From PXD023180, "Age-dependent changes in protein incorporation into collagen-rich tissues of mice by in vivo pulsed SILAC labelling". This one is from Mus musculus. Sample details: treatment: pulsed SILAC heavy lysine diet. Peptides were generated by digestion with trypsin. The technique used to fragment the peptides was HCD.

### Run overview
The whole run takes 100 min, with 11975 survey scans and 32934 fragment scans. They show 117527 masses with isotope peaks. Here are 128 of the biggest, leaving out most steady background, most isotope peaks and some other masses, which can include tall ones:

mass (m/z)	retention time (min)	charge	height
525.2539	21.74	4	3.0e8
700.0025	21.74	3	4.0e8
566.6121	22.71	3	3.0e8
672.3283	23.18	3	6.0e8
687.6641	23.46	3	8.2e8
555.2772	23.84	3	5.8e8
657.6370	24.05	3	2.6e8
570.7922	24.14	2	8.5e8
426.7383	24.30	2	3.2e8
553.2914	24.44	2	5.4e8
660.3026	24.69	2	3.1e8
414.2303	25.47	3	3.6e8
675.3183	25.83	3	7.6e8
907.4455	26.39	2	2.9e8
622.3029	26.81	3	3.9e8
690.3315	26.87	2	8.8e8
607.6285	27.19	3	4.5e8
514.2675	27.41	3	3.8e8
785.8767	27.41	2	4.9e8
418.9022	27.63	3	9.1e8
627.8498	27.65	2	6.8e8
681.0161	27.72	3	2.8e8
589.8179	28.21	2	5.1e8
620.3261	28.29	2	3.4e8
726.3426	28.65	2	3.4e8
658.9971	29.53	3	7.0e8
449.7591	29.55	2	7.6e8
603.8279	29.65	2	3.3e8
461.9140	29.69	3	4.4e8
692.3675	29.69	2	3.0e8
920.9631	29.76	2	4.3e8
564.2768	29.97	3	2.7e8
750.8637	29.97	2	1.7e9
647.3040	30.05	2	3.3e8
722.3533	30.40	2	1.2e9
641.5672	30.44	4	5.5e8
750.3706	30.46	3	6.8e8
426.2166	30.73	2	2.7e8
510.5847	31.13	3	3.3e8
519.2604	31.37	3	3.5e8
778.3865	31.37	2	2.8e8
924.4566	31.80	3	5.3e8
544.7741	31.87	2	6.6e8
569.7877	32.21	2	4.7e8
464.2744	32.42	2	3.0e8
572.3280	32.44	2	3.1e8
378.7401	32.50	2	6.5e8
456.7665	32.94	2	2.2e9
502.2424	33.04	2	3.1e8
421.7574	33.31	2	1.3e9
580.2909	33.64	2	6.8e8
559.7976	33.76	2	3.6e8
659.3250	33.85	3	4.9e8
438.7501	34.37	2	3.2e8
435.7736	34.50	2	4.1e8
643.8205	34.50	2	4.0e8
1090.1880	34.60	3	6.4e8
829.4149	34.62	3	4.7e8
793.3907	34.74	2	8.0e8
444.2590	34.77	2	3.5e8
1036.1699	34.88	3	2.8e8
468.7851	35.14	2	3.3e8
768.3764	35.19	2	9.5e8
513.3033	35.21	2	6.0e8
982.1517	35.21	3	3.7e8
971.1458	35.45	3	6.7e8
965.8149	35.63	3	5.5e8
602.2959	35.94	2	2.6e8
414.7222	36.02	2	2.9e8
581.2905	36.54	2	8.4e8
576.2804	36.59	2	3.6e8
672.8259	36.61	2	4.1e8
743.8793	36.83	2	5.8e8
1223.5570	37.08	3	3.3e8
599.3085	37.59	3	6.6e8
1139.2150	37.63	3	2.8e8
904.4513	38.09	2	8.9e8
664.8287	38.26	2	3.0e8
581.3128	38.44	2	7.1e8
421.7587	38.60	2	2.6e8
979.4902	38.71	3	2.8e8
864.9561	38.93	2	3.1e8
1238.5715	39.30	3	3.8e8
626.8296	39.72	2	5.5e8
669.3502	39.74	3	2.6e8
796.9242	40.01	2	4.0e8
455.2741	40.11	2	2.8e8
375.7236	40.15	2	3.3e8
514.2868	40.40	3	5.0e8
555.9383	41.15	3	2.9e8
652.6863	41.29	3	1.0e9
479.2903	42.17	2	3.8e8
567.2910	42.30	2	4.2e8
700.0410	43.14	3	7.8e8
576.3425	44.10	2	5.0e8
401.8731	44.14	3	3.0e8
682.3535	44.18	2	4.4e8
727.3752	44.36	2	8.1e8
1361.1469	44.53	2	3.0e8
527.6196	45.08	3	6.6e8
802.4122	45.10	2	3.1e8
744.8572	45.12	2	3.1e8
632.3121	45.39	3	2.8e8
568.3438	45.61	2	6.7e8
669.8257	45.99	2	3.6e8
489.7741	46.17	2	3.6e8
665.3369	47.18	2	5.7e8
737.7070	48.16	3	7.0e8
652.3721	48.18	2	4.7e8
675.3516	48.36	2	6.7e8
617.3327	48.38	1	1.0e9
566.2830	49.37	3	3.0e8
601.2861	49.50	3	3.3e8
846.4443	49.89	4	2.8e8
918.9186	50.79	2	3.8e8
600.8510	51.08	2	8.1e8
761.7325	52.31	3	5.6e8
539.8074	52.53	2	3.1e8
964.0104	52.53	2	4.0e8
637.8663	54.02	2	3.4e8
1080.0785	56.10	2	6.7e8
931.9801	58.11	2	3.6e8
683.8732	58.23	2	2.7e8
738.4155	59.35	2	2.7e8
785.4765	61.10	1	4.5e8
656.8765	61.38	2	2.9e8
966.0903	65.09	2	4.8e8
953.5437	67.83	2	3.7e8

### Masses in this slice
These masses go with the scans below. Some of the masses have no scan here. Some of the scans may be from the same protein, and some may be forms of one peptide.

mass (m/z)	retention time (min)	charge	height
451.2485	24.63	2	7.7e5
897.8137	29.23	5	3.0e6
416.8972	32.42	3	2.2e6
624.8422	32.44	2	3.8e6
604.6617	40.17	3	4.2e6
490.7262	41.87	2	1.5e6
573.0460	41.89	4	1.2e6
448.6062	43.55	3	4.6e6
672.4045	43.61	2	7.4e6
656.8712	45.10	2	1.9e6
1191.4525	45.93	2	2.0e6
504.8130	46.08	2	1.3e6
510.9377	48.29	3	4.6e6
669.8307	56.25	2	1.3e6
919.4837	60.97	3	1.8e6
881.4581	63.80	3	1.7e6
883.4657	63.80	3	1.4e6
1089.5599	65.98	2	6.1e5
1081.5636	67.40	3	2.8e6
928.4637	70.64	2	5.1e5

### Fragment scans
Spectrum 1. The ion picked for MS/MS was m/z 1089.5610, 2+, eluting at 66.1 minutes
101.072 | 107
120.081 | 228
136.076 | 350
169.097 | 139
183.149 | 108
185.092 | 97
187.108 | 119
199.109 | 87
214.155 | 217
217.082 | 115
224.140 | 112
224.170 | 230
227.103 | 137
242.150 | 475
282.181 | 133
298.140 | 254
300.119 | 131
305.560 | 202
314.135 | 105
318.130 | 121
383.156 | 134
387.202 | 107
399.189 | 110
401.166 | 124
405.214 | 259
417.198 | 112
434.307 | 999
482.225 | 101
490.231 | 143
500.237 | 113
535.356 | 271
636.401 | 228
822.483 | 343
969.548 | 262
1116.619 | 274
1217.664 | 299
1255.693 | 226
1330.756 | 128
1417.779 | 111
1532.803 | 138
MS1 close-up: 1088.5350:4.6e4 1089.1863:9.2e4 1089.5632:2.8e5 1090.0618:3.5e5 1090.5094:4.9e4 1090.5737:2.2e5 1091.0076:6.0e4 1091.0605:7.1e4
Peptide: VSETTQDSLTFFWTTPLAK(+6)
Match confidence: 99%
Source protein: Tenascin (Tnc, Q80YX1)
Explained peaks:
m/z 101.072: immonium Q
m/z 120.081: immonium F
m/z 169.097: b2-H2O
m/z 187.108: b2
m/z 199.109: int. TP
m/z 217.082: int. SE
m/z 224.170: y2
m/z 282.181: int. PLA
m/z 298.140: b3-H2O
m/z 300.119: int. SET-H2O
m/z 318.130: int. SET
m/z 399.189: b4-H2O
m/z 417.198: b4
m/z 434.307: y4
m/z 500.237: b5-H2O
m/z 535.356: y5
m/z 636.401: y6
m/z 822.483: y7
m/z 969.548: y8
m/z 1116.619: y9
m/z 1217.664: y10
m/z 1330.756: y11
m/z 1417.779: y12
m/z 1532.803: y13

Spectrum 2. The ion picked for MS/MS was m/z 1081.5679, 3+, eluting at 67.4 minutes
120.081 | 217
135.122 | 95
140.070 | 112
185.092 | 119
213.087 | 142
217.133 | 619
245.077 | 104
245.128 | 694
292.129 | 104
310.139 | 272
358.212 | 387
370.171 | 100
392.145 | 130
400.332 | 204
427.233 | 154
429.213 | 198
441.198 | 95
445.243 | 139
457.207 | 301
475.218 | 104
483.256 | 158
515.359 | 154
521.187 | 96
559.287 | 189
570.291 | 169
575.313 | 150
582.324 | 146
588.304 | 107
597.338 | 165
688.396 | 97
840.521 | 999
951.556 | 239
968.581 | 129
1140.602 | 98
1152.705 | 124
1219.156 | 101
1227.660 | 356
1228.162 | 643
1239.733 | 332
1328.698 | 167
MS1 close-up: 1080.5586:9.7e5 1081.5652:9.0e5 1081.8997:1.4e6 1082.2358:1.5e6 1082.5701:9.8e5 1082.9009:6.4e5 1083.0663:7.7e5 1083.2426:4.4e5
Peptide: ETPFLSNPGTNLVFEDEISALQPEVDK(+6)LK(+6)
Match confidence: 90%
Source protein: 5'-nucleotidase (Nt5e, Q61503)
Explained peaks:
m/z 120.081: immonium F
m/z 135.122: y1-H2O
m/z 213.087: b2-H2O
m/z 217.133: int. PF-CO
m/z 245.077: int. ED
m/z 245.128: int. PF
m/z 310.139: b3-H2O
m/z 358.212: int. PFL
m/z 370.171: int. NPGT
m/z 392.145: int. FED
m/z 400.332: y3
m/z 441.198: int. PEVD
m/z 445.243: int. PFLS
m/z 457.207: b4-H2O
m/z 475.218: b4
m/z 483.256: int. PGTNL
m/z 515.359: y4
m/z 521.187: int. FEDE
m/z 559.287: int. PFLSN
m/z 570.291: b5-H2O
m/z 575.313: int. PEVDK(+6)
m/z 582.324: int. PGTNLV
m/z 588.304: b5
m/z 688.396: int. PEVDK(+6)L
m/z 840.521: y7
m/z 951.556: y8-NH3
m/z 968.581: y8
m/z 1152.705: y10
m/z 1219.156: y22-NH3++
m/z 1227.660: y22++
m/z 1228.162: y22++ isotope
m/z 1239.733: y11

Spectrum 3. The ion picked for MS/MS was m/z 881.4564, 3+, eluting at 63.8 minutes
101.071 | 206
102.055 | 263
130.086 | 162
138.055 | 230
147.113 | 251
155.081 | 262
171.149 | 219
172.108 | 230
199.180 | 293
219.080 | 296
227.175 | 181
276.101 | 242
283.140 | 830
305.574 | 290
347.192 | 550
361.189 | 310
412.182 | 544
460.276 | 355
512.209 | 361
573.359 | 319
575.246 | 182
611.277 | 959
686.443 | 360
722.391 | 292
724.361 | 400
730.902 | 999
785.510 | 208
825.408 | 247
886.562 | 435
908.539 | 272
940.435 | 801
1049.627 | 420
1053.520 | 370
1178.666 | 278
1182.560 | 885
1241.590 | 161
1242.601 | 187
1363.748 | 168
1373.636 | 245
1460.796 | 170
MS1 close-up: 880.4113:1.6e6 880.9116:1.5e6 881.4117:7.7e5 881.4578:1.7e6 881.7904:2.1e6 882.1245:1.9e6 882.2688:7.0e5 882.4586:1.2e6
Peptide: DATSHVLTDLEPGQEYTVLLIAEK
Match confidence: 99%
Source protein: Tenascin (Tnc, Q80YX1)
Explained peaks:
m/z 101.071: immonium Q
m/z 102.055: immonium E
m/z 130.086: y1-NH3
m/z 147.113: y1
m/z 155.081: int. PG
m/z 199.180: int. LL-CO
m/z 227.175: int. LL
m/z 283.140: int. PGQ
m/z 347.192: y3
m/z 412.182: int. EPGQ
m/z 460.276: y4
m/z 512.209: b5
m/z 573.359: y5
m/z 575.246: int. PGQEY
m/z 611.277: b6
m/z 686.443: y6
m/z 722.391: y13-NH3++
m/z 724.361: b7
m/z 730.902: y13++
m/z 785.510: y7
m/z 825.408: b8
m/z 886.562: y8
m/z 940.435: b9
m/z 1049.627: y9
m/z 1053.520: b10
m/z 1178.666: y10
m/z 1182.560: b11
m/z 1363.748: y12
m/z 1460.796: y13

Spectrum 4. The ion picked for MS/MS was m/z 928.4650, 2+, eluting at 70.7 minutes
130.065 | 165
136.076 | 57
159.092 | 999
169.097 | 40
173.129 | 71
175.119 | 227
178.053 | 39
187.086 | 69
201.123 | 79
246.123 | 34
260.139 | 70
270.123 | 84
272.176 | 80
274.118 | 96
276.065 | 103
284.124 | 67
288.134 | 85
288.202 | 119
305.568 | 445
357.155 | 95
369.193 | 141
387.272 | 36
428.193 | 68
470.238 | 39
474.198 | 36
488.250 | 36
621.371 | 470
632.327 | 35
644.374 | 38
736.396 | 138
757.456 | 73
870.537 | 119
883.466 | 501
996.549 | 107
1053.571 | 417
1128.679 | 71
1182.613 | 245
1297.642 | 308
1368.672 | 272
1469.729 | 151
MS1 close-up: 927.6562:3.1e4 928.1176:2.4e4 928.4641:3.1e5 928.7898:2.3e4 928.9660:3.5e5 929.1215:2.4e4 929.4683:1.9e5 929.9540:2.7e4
Peptide: LSWTADEGIFDSFVIR
Match confidence: 99%
Source protein: Tenascin (Tnc, Q80YX1)
Explained peaks:
m/z 159.092: immonium W
m/z 173.129: a2
m/z 175.119: y1
m/z 201.123: b2
m/z 246.123: int. SW-CO
m/z 260.139: int. WT-CO
m/z 270.123: int. WT-H2O
m/z 274.118: int. SW
m/z 288.134: int. WT
m/z 288.202: y2
m/z 369.193: b3-H2O
m/z 387.272: y3
m/z 470.238: b4-H2O
m/z 474.198: int. WTAD
m/z 488.250: b4
m/z 621.371: y5
m/z 736.396: y6
m/z 883.466: y7
m/z 996.549: y8
m/z 1053.571: y9
m/z 1182.613: y10
m/z 1297.642: y11
m/z 1368.672: y12
m/z 1469.729: y13

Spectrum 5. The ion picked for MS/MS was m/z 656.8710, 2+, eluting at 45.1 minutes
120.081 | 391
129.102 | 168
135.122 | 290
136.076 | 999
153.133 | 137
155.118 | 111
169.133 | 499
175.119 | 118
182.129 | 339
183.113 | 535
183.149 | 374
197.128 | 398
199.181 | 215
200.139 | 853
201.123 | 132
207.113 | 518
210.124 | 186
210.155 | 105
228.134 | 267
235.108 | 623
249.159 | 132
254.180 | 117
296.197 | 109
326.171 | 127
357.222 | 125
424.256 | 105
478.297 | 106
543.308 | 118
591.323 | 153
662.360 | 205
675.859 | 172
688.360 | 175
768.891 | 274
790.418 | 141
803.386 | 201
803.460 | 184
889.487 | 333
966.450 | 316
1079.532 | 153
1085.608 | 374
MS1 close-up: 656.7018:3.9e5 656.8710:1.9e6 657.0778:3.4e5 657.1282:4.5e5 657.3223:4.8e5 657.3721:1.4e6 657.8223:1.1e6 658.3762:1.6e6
Peptide: QVPVVQAYAFGK(+6)
Match confidence: 99%
Source protein: 5'-nucleotidase (Nt5e, Q61503)
Explained peaks:
m/z 120.081: immonium F
m/z 135.122: y1-H2O
m/z 136.076: immonium Y
m/z 153.133: y1
m/z 169.133: int. VP-CO
m/z 197.128: int. VP
m/z 200.139: a2
m/z 207.113: int. AY-CO
m/z 210.124: b2-H2O
m/z 210.155: y2
m/z 228.134: b2
m/z 235.108: int. AY
m/z 296.197: int. VPV
m/z 357.222: y3
m/z 424.256: b4
m/z 543.308: y10++
m/z 591.323: y5
m/z 662.360: y6
m/z 790.418: y7
m/z 889.487: y8
m/z 1085.608: y10

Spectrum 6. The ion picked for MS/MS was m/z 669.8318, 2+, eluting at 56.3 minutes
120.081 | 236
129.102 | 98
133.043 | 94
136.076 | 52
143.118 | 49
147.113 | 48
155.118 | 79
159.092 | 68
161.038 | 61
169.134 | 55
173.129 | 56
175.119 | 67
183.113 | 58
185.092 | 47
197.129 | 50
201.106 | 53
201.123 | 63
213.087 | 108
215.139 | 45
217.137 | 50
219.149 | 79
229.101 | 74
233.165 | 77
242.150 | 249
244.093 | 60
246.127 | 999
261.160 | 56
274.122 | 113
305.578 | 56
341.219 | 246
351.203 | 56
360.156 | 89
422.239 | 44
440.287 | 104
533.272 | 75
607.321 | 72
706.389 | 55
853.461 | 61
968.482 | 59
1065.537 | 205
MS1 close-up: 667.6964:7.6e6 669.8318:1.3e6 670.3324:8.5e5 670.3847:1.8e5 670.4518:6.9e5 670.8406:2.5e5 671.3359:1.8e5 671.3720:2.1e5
Peptide: C(cam)IPDFVNAAFGK
Match confidence: 99%
Source protein: Netrin-1 (Ntn1, O09118)
Explained peaks:
m/z 120.081: immonium F
m/z 129.102: y1-H2O
m/z 133.043: a1
m/z 147.113: y1
m/z 185.092: int. PD-CO
m/z 213.087: int. PD
m/z 246.127: a2
m/z 274.122: b2
m/z 351.203: y3
m/z 360.156: int. PDF
m/z 422.239: y4
m/z 533.272: y10++
m/z 607.321: y6
m/z 706.389: y7
m/z 853.461: y8
m/z 968.482: y9
m/z 1065.537: y10

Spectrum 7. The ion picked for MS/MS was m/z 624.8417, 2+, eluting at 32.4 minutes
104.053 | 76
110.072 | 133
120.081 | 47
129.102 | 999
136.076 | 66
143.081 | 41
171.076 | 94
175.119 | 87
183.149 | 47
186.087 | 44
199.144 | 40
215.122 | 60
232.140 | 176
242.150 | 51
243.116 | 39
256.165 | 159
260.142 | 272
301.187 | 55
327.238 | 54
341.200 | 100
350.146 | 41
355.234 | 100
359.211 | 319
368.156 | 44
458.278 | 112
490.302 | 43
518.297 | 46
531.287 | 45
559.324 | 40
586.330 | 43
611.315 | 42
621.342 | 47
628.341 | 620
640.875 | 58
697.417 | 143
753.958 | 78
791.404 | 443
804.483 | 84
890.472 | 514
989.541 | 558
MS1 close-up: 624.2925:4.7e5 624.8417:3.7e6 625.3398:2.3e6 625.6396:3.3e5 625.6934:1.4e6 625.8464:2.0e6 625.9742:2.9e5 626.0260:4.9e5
Peptide: MKVVYPAVEGR
Match confidence: 99%
Source protein: 5'-nucleotidase (Nt5e, Q61503)
Explained peaks:
m/z 104.053: immonium M
m/z 136.076: immonium Y
m/z 175.119: y1
m/z 199.144: int. VV
m/z 232.140: y2
m/z 243.116: b2-NH3
m/z 260.142: b2
m/z 327.238: int. KVV
m/z 341.200: b3-H2O
m/z 359.211: b3
m/z 458.278: b4
m/z 490.302: int. KVVY
m/z 531.287: y5
m/z 559.324: y10++
m/z 611.315: y6-NH3
m/z 621.342: b5
m/z 628.341: y6
m/z 791.404: y7
m/z 890.472: y8
m/z 989.541: y9

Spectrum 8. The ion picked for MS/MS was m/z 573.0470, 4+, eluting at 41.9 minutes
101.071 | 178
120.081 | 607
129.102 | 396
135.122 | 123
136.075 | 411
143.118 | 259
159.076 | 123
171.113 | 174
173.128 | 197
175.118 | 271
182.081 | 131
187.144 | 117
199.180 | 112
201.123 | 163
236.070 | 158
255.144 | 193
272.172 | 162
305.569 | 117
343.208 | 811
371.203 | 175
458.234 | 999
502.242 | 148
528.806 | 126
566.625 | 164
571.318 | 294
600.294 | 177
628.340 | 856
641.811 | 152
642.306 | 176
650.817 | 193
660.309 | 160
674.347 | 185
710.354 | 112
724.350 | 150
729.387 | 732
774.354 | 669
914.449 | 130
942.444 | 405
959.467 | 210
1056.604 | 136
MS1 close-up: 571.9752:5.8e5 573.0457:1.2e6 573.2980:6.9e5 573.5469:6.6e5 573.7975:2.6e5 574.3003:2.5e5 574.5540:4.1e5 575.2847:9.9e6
Peptide: RVDMASNPAKETFITGLDAPR
Match confidence: 99%
Source protein: Tenascin (Tnc, Q80YX1)
Explained peaks:
m/z 120.081: b2-NH3++
m/z 143.118: int. GL-CO
m/z 159.076: int. AS
m/z 171.113: int. GL
m/z 175.118: y1
m/z 255.144: y2-NH3
m/z 272.172: y2
m/z 343.208: y3
m/z 371.203: b3
m/z 458.234: y4
m/z 502.242: b4
m/z 571.318: y5
m/z 600.294: b11++
m/z 628.340: y6
m/z 641.811: b12-H2O++
m/z 642.306: b6-H2O
m/z 650.817: b12++
m/z 660.309: b6
m/z 674.347: int. PAKETF
m/z 724.350: b13++
m/z 729.387: y7
m/z 774.354: b7
m/z 914.449: a9
m/z 942.444: b9

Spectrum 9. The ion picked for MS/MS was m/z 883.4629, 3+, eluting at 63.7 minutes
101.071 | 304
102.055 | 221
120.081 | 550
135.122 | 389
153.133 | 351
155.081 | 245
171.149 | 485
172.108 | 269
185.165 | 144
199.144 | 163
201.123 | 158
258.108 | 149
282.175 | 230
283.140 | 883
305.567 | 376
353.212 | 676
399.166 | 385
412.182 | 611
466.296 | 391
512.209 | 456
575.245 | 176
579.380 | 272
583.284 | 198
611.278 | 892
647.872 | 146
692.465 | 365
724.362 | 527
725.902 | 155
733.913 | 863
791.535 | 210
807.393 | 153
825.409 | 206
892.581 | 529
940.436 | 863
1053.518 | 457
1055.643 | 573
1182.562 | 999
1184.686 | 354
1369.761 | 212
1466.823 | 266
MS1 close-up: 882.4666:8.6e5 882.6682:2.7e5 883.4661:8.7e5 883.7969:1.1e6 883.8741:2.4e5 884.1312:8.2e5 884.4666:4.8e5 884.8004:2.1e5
Relative to scan 3, the neutral mass is about 6.02 Da heavier. Shared peaks include that scan's b5, b6, b7, b8, b9, b10 and b11. Shifted by that mass: that scan's y1 to 153.133, y3 to 353.212, y4 to 466.296, y5 to 579.380, y6 to 692.465.
Peptide: DATSHVLTDLEPGQEYTVLLIAEK(+6)
Match confidence: 99%
Source protein: Tenascin (Tnc, Q80YX1)
Explained peaks:
m/z 101.071: immonium Q
m/z 102.055: immonium E
m/z 135.122: y1-H2O
m/z 153.133: y1
m/z 155.081: int. PG
m/z 201.123: int. TV
m/z 258.108: int. QE
m/z 282.175: y2
m/z 283.140: int. PGQ
m/z 353.212: y3
m/z 412.182: int. EPGQ
m/z 466.296: y4
m/z 512.209: b5
m/z 575.245: int. PGQEY
m/z 579.380: y5
m/z 583.284: a6
m/z 611.278: b6
m/z 647.872: y11-H2O++
m/z 692.465: y6
m/z 724.362: b7
m/z 733.913: y13++
m/z 791.535: y7
m/z 807.393: b8-H2O
m/z 825.409: b8
m/z 892.581: y8
m/z 940.436: b9
m/z 1053.518: b10
m/z 1055.643: y9
m/z 1182.562: b11
m/z 1184.686: y10
m/z 1369.761: y12
m/z 1466.823: y13

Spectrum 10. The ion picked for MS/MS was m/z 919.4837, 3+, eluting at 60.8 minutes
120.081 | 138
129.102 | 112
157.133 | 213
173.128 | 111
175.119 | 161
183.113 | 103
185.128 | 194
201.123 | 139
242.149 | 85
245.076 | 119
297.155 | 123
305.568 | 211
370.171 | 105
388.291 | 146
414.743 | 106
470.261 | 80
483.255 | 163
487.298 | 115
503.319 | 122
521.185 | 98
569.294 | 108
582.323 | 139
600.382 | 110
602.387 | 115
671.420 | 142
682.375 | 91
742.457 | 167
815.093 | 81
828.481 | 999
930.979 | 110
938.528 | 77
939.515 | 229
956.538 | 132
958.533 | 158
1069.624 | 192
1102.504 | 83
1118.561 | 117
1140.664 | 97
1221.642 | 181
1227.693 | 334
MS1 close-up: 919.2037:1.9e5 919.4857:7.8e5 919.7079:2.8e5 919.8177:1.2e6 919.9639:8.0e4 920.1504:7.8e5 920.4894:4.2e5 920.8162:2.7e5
Peptide: LSNPGTNLVFEDEISALQPEVDKLK
Match confidence: 90%
Source protein: 5'-nucleotidase (Nt5e, Q61503)
Explained peaks:
m/z 120.081: immonium F
m/z 129.102: y1-H2O
m/z 157.133: int. AL-CO
m/z 173.128: a2
m/z 183.113: b2-H2O
m/z 185.128: int. AL
m/z 201.123: b2
m/z 242.149: int. LQ
m/z 245.076: int. ED
m/z 297.155: b3-H2O
m/z 370.171: int. NPGT
m/z 388.291: y3
m/z 414.743: y7++
m/z 470.261: y8-NH3++
m/z 483.255: int. PGTNL
m/z 503.319: y4
m/z 521.185: int. FEDE
m/z 569.294: int. PEVDK
m/z 582.323: int. PGTNLV
m/z 602.387: y5
m/z 682.375: int. PEVDKL
m/z 828.481: y7
m/z 930.979: y16++
m/z 938.528: y8-H2O
m/z 939.515: y8-NH3
m/z 956.538: y8
m/z 1069.624: y9
m/z 1140.664: y10
m/z 1221.642: y22++
m/z 1227.693: y11

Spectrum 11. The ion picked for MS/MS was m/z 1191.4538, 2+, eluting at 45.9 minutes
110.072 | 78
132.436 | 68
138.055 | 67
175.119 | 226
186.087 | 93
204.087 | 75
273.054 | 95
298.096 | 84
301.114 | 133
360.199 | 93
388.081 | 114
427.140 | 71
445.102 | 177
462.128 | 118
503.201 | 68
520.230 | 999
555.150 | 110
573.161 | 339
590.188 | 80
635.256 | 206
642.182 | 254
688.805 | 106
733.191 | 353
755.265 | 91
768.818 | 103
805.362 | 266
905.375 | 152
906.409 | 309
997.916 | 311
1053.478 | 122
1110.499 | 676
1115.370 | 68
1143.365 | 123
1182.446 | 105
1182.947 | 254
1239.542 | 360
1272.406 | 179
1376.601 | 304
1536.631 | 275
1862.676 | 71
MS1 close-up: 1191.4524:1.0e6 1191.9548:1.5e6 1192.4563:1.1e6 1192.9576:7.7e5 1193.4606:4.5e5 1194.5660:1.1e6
Peptide: C(pyrocam)EDGQC(cam)IC(cam)HEGFTGLDC(cam)GQR
Match confidence: 75%
Source protein: Tenascin (Tnc, Q80YX1), if the peptide is right
Explained peaks:
m/z 110.072: immonium H
m/z 175.119: y1
m/z 186.087: int. GQ
m/z 273.054: b2
m/z 298.096: int. C(cam)H
m/z 301.114: int. DGQ
m/z 360.199: y3
m/z 388.081: b3
m/z 427.140: int. C(cam)HE
m/z 445.102: b4
m/z 503.201: y4-NH3
m/z 520.230: y4
m/z 555.150: b5-H2O
m/z 573.161: b5
m/z 635.256: y5
m/z 688.805: y12++
m/z 733.191: b6
m/z 768.818: y13++
m/z 805.362: y7
m/z 905.375: y15++
m/z 906.409: y8
m/z 997.916: y17++
m/z 1053.478: y9
m/z 1110.499: y10
m/z 1115.370: a9
m/z 1143.365: b9
m/z 1182.446: parent-H2O++
m/z 1182.947: parent-NH3++
m/z 1239.542: y11
m/z 1272.406: b10
m/z 1376.601: y12
m/z 1536.631: y13
m/z 1862.676: b16

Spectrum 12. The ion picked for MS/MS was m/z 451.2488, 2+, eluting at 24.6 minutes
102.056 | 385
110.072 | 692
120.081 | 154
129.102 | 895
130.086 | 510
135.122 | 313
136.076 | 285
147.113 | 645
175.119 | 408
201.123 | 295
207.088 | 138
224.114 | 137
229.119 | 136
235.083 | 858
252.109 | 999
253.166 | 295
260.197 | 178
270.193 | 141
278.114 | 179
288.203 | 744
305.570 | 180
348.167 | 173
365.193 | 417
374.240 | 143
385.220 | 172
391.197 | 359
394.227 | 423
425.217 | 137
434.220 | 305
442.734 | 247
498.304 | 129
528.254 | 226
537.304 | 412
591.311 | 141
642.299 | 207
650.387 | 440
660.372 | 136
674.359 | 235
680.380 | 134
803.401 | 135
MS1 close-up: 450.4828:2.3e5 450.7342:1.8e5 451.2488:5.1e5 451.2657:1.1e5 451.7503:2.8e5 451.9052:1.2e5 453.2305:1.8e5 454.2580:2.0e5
Peptide: NHIYNIK
Match confidence: 99%
Source protein: Tenascin (Tnc, Q80YX1)
Explained peaks:
m/z 110.072: immonium H
m/z 129.102: y1-H2O
m/z 130.086: y1-NH3
m/z 136.076: immonium Y
m/z 147.113: y1
m/z 224.114: a2
m/z 235.083: b2-NH3
m/z 252.109: b2
m/z 260.197: y2
m/z 278.114: int. YN
m/z 348.167: b3-NH3
m/z 365.193: b3
m/z 374.240: y3
m/z 391.197: int. IYN
m/z 394.227: y6++
m/z 442.734: parent-NH3++
m/z 528.254: b4
m/z 537.304: y4
m/z 642.299: b5
m/z 650.387: y5

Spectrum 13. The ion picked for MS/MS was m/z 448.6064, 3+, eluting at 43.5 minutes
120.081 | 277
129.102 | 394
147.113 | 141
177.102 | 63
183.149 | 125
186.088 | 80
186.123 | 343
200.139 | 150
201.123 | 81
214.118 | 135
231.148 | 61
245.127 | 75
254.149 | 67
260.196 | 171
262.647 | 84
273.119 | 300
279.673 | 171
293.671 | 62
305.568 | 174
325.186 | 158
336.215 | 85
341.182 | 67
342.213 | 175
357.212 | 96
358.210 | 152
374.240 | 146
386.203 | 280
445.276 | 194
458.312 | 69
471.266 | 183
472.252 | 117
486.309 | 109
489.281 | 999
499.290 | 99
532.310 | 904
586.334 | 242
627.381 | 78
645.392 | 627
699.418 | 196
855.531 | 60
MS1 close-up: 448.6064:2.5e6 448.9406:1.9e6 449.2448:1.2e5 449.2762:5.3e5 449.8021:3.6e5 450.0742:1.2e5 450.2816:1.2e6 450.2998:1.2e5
Peptide: NVKFPILSANIK
Match confidence: 99%
Source protein: 5'-nucleotidase (Nt5e, Q61503)
Explained peaks:
m/z 120.081: immonium F
m/z 129.102: y1-H2O
m/z 147.113: y1
m/z 186.088: int. AN
m/z 186.123: a2
m/z 201.123: int. LS
m/z 214.118: b2
m/z 245.127: int. FP
m/z 260.196: y2
m/z 273.119: int. SAN
m/z 293.671: b5++
m/z 325.186: b3-NH3
m/z 342.213: b3
m/z 357.212: y3-NH3
m/z 358.210: int. FPI
m/z 374.240: y3
m/z 386.203: int. LSAN
m/z 445.276: y4
m/z 471.266: b4-H2O
m/z 472.252: b4-NH3
m/z 486.309: int. KFPI
m/z 489.281: b4
m/z 532.310: y5
m/z 586.334: b5
m/z 627.381: y6-H2O
m/z 645.392: y6
m/z 699.418: b6
m/z 855.531: y8

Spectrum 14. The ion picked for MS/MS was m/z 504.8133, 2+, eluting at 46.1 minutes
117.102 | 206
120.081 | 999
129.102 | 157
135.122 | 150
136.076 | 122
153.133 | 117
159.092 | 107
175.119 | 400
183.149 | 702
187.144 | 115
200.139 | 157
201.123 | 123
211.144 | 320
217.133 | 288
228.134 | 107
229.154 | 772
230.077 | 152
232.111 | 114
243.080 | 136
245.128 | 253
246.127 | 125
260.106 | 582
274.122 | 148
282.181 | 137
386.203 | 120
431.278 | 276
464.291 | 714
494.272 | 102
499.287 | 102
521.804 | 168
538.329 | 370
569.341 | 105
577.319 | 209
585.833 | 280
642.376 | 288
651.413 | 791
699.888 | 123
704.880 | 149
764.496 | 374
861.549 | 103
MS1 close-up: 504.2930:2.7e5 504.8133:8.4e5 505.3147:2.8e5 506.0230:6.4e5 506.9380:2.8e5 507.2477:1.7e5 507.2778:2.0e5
Peptide: FPILSANIK(+6)
Match confidence: 99%
Source protein: 5'-nucleotidase (Nt5e, Q61503)
Explained peaks:
m/z 120.081: immonium F
m/z 135.122: y1-H2O
m/z 153.133: y1
m/z 217.133: a2
m/z 245.128: b2
m/z 386.203: int. LSAN
m/z 431.278: y8++
m/z 538.329: y5
m/z 651.413: y6
m/z 764.496: y7
m/z 861.549: y8

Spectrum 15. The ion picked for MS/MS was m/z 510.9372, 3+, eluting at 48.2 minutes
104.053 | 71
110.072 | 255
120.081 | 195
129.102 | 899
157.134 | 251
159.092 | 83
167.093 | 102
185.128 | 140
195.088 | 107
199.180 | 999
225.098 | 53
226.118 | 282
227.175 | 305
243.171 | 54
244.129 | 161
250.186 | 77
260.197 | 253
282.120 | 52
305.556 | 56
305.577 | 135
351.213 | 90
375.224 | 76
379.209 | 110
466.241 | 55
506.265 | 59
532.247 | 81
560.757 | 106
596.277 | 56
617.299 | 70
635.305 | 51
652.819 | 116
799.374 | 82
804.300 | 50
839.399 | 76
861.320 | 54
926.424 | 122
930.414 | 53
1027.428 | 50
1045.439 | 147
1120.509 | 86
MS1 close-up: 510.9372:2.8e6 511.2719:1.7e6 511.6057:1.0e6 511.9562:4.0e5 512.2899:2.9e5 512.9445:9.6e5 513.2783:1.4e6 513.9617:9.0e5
Peptide: IIALGHSGFEMDKL
Match confidence: 99%
Source protein: 5'-nucleotidase (Nt5e, Q61503)
Explained peaks:
m/z 104.053: immonium M
m/z 110.072: immonium H
m/z 120.081: immonium F
m/z 157.134: int. IA-CO
m/z 167.093: int. GH-CO
m/z 185.128: int. IA
m/z 195.088: int. GH
m/z 199.180: a2
m/z 225.098: int. HS
m/z 227.175: b2
m/z 243.171: y2-NH3
m/z 244.129: int. DK
m/z 260.197: y2
m/z 282.120: int. GHS
m/z 375.224: y3
m/z 379.209: int. ALGH
m/z 506.265: y4
m/z 532.247: y9++
m/z 560.757: y10++
m/z 617.299: y11++
m/z 635.305: y5
m/z 652.819: y12++
m/z 839.399: y7
m/z 926.424: y8
m/z 1120.509: y10

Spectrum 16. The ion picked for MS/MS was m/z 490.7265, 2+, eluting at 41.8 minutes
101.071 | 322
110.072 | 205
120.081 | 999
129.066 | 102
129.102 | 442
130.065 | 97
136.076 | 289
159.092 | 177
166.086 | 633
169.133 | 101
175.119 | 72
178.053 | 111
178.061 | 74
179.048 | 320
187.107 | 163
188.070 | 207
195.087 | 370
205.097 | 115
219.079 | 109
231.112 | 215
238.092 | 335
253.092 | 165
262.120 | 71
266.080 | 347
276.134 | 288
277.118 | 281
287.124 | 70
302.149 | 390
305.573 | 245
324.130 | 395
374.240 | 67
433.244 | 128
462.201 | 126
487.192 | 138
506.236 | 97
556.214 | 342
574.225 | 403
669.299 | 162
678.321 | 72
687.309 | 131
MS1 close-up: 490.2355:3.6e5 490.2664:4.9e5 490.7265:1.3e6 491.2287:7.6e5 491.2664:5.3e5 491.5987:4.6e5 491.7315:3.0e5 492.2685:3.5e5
Peptide: GHEYSIQF
Match confidence: 99%
Source protein: Tenascin (Tnc, Q80YX1)
Explained peaks:
m/z 101.071: immonium Q
m/z 110.072: immonium H
m/z 120.081: immonium F
m/z 136.076: immonium Y
m/z 166.086: y1
m/z 195.087: b2
m/z 276.134: y2-H2O
m/z 277.118: y2-NH3
m/z 324.130: b3
m/z 487.192: b4
m/z 556.214: b5-H2O
m/z 574.225: b5
m/z 669.299: b6-H2O
m/z 687.309: b6

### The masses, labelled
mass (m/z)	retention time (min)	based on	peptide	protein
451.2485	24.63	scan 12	NHIYNIK	Tnc
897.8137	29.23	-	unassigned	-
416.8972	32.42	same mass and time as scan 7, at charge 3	MKVVYPAVEGR	Nt5e
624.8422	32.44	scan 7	MKVVYPAVEGR	Nt5e
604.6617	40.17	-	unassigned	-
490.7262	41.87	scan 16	GHEYSIQF	Tnc
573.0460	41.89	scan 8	RVDMASNPAKETFITGLDAPR	Tnc
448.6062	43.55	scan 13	NVKFPILSANIK	Nt5e
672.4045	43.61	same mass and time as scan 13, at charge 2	NVKFPILSANIK	Nt5e
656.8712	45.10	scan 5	QVPVVQAYAFGK(+6)	Nt5e
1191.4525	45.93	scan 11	C(pyrocam)EDGQC(cam)IC(cam)HEGFTGLDC(cam)GQR (uncertain)	Tnc, if the peptide is right
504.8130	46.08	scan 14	FPILSANIK(+6)	Nt5e
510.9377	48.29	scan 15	IIALGHSGFEMDKL	Nt5e
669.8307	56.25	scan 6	C(cam)IPDFVNAAFGK	Ntn1
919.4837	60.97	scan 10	LSNPGTNLVFEDEISALQPEVDKLK	Nt5e
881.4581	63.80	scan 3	DATSHVLTDLEPGQEYTVLLIAEK	Tnc
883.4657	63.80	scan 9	DATSHVLTDLEPGQEYTVLLIAEK(+6)	Tnc
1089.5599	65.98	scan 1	VSETTQDSLTFFWTTPLAK(+6)	Tnc
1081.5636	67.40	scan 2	ETPFLSNPGTNLVFEDEISALQPEVDK(+6)LK(+6)	Nt5e
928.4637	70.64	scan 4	LSWTADEGIFDSFVIR	Tnc

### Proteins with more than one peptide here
- Scans 1, 3, 4, 8, 9, 12 and 16: 6 peptides of Tenascin (Tnc, Q80YX1). These scans cover residues 51-57, 877-897, 993-1011, 1034-1057, 1547-1562 and 2083-2090 of its 2110 residues. Scan 11 may belong here too.
- Scans 2, 5, 7, 10, 13, 14 and 15: 7 peptides of 5'-nucleotidase (Nt5e, Q61503). These scans cover residues 136-147, 182-210, 217-230, 276-287 and 537-547 of its 576 residues.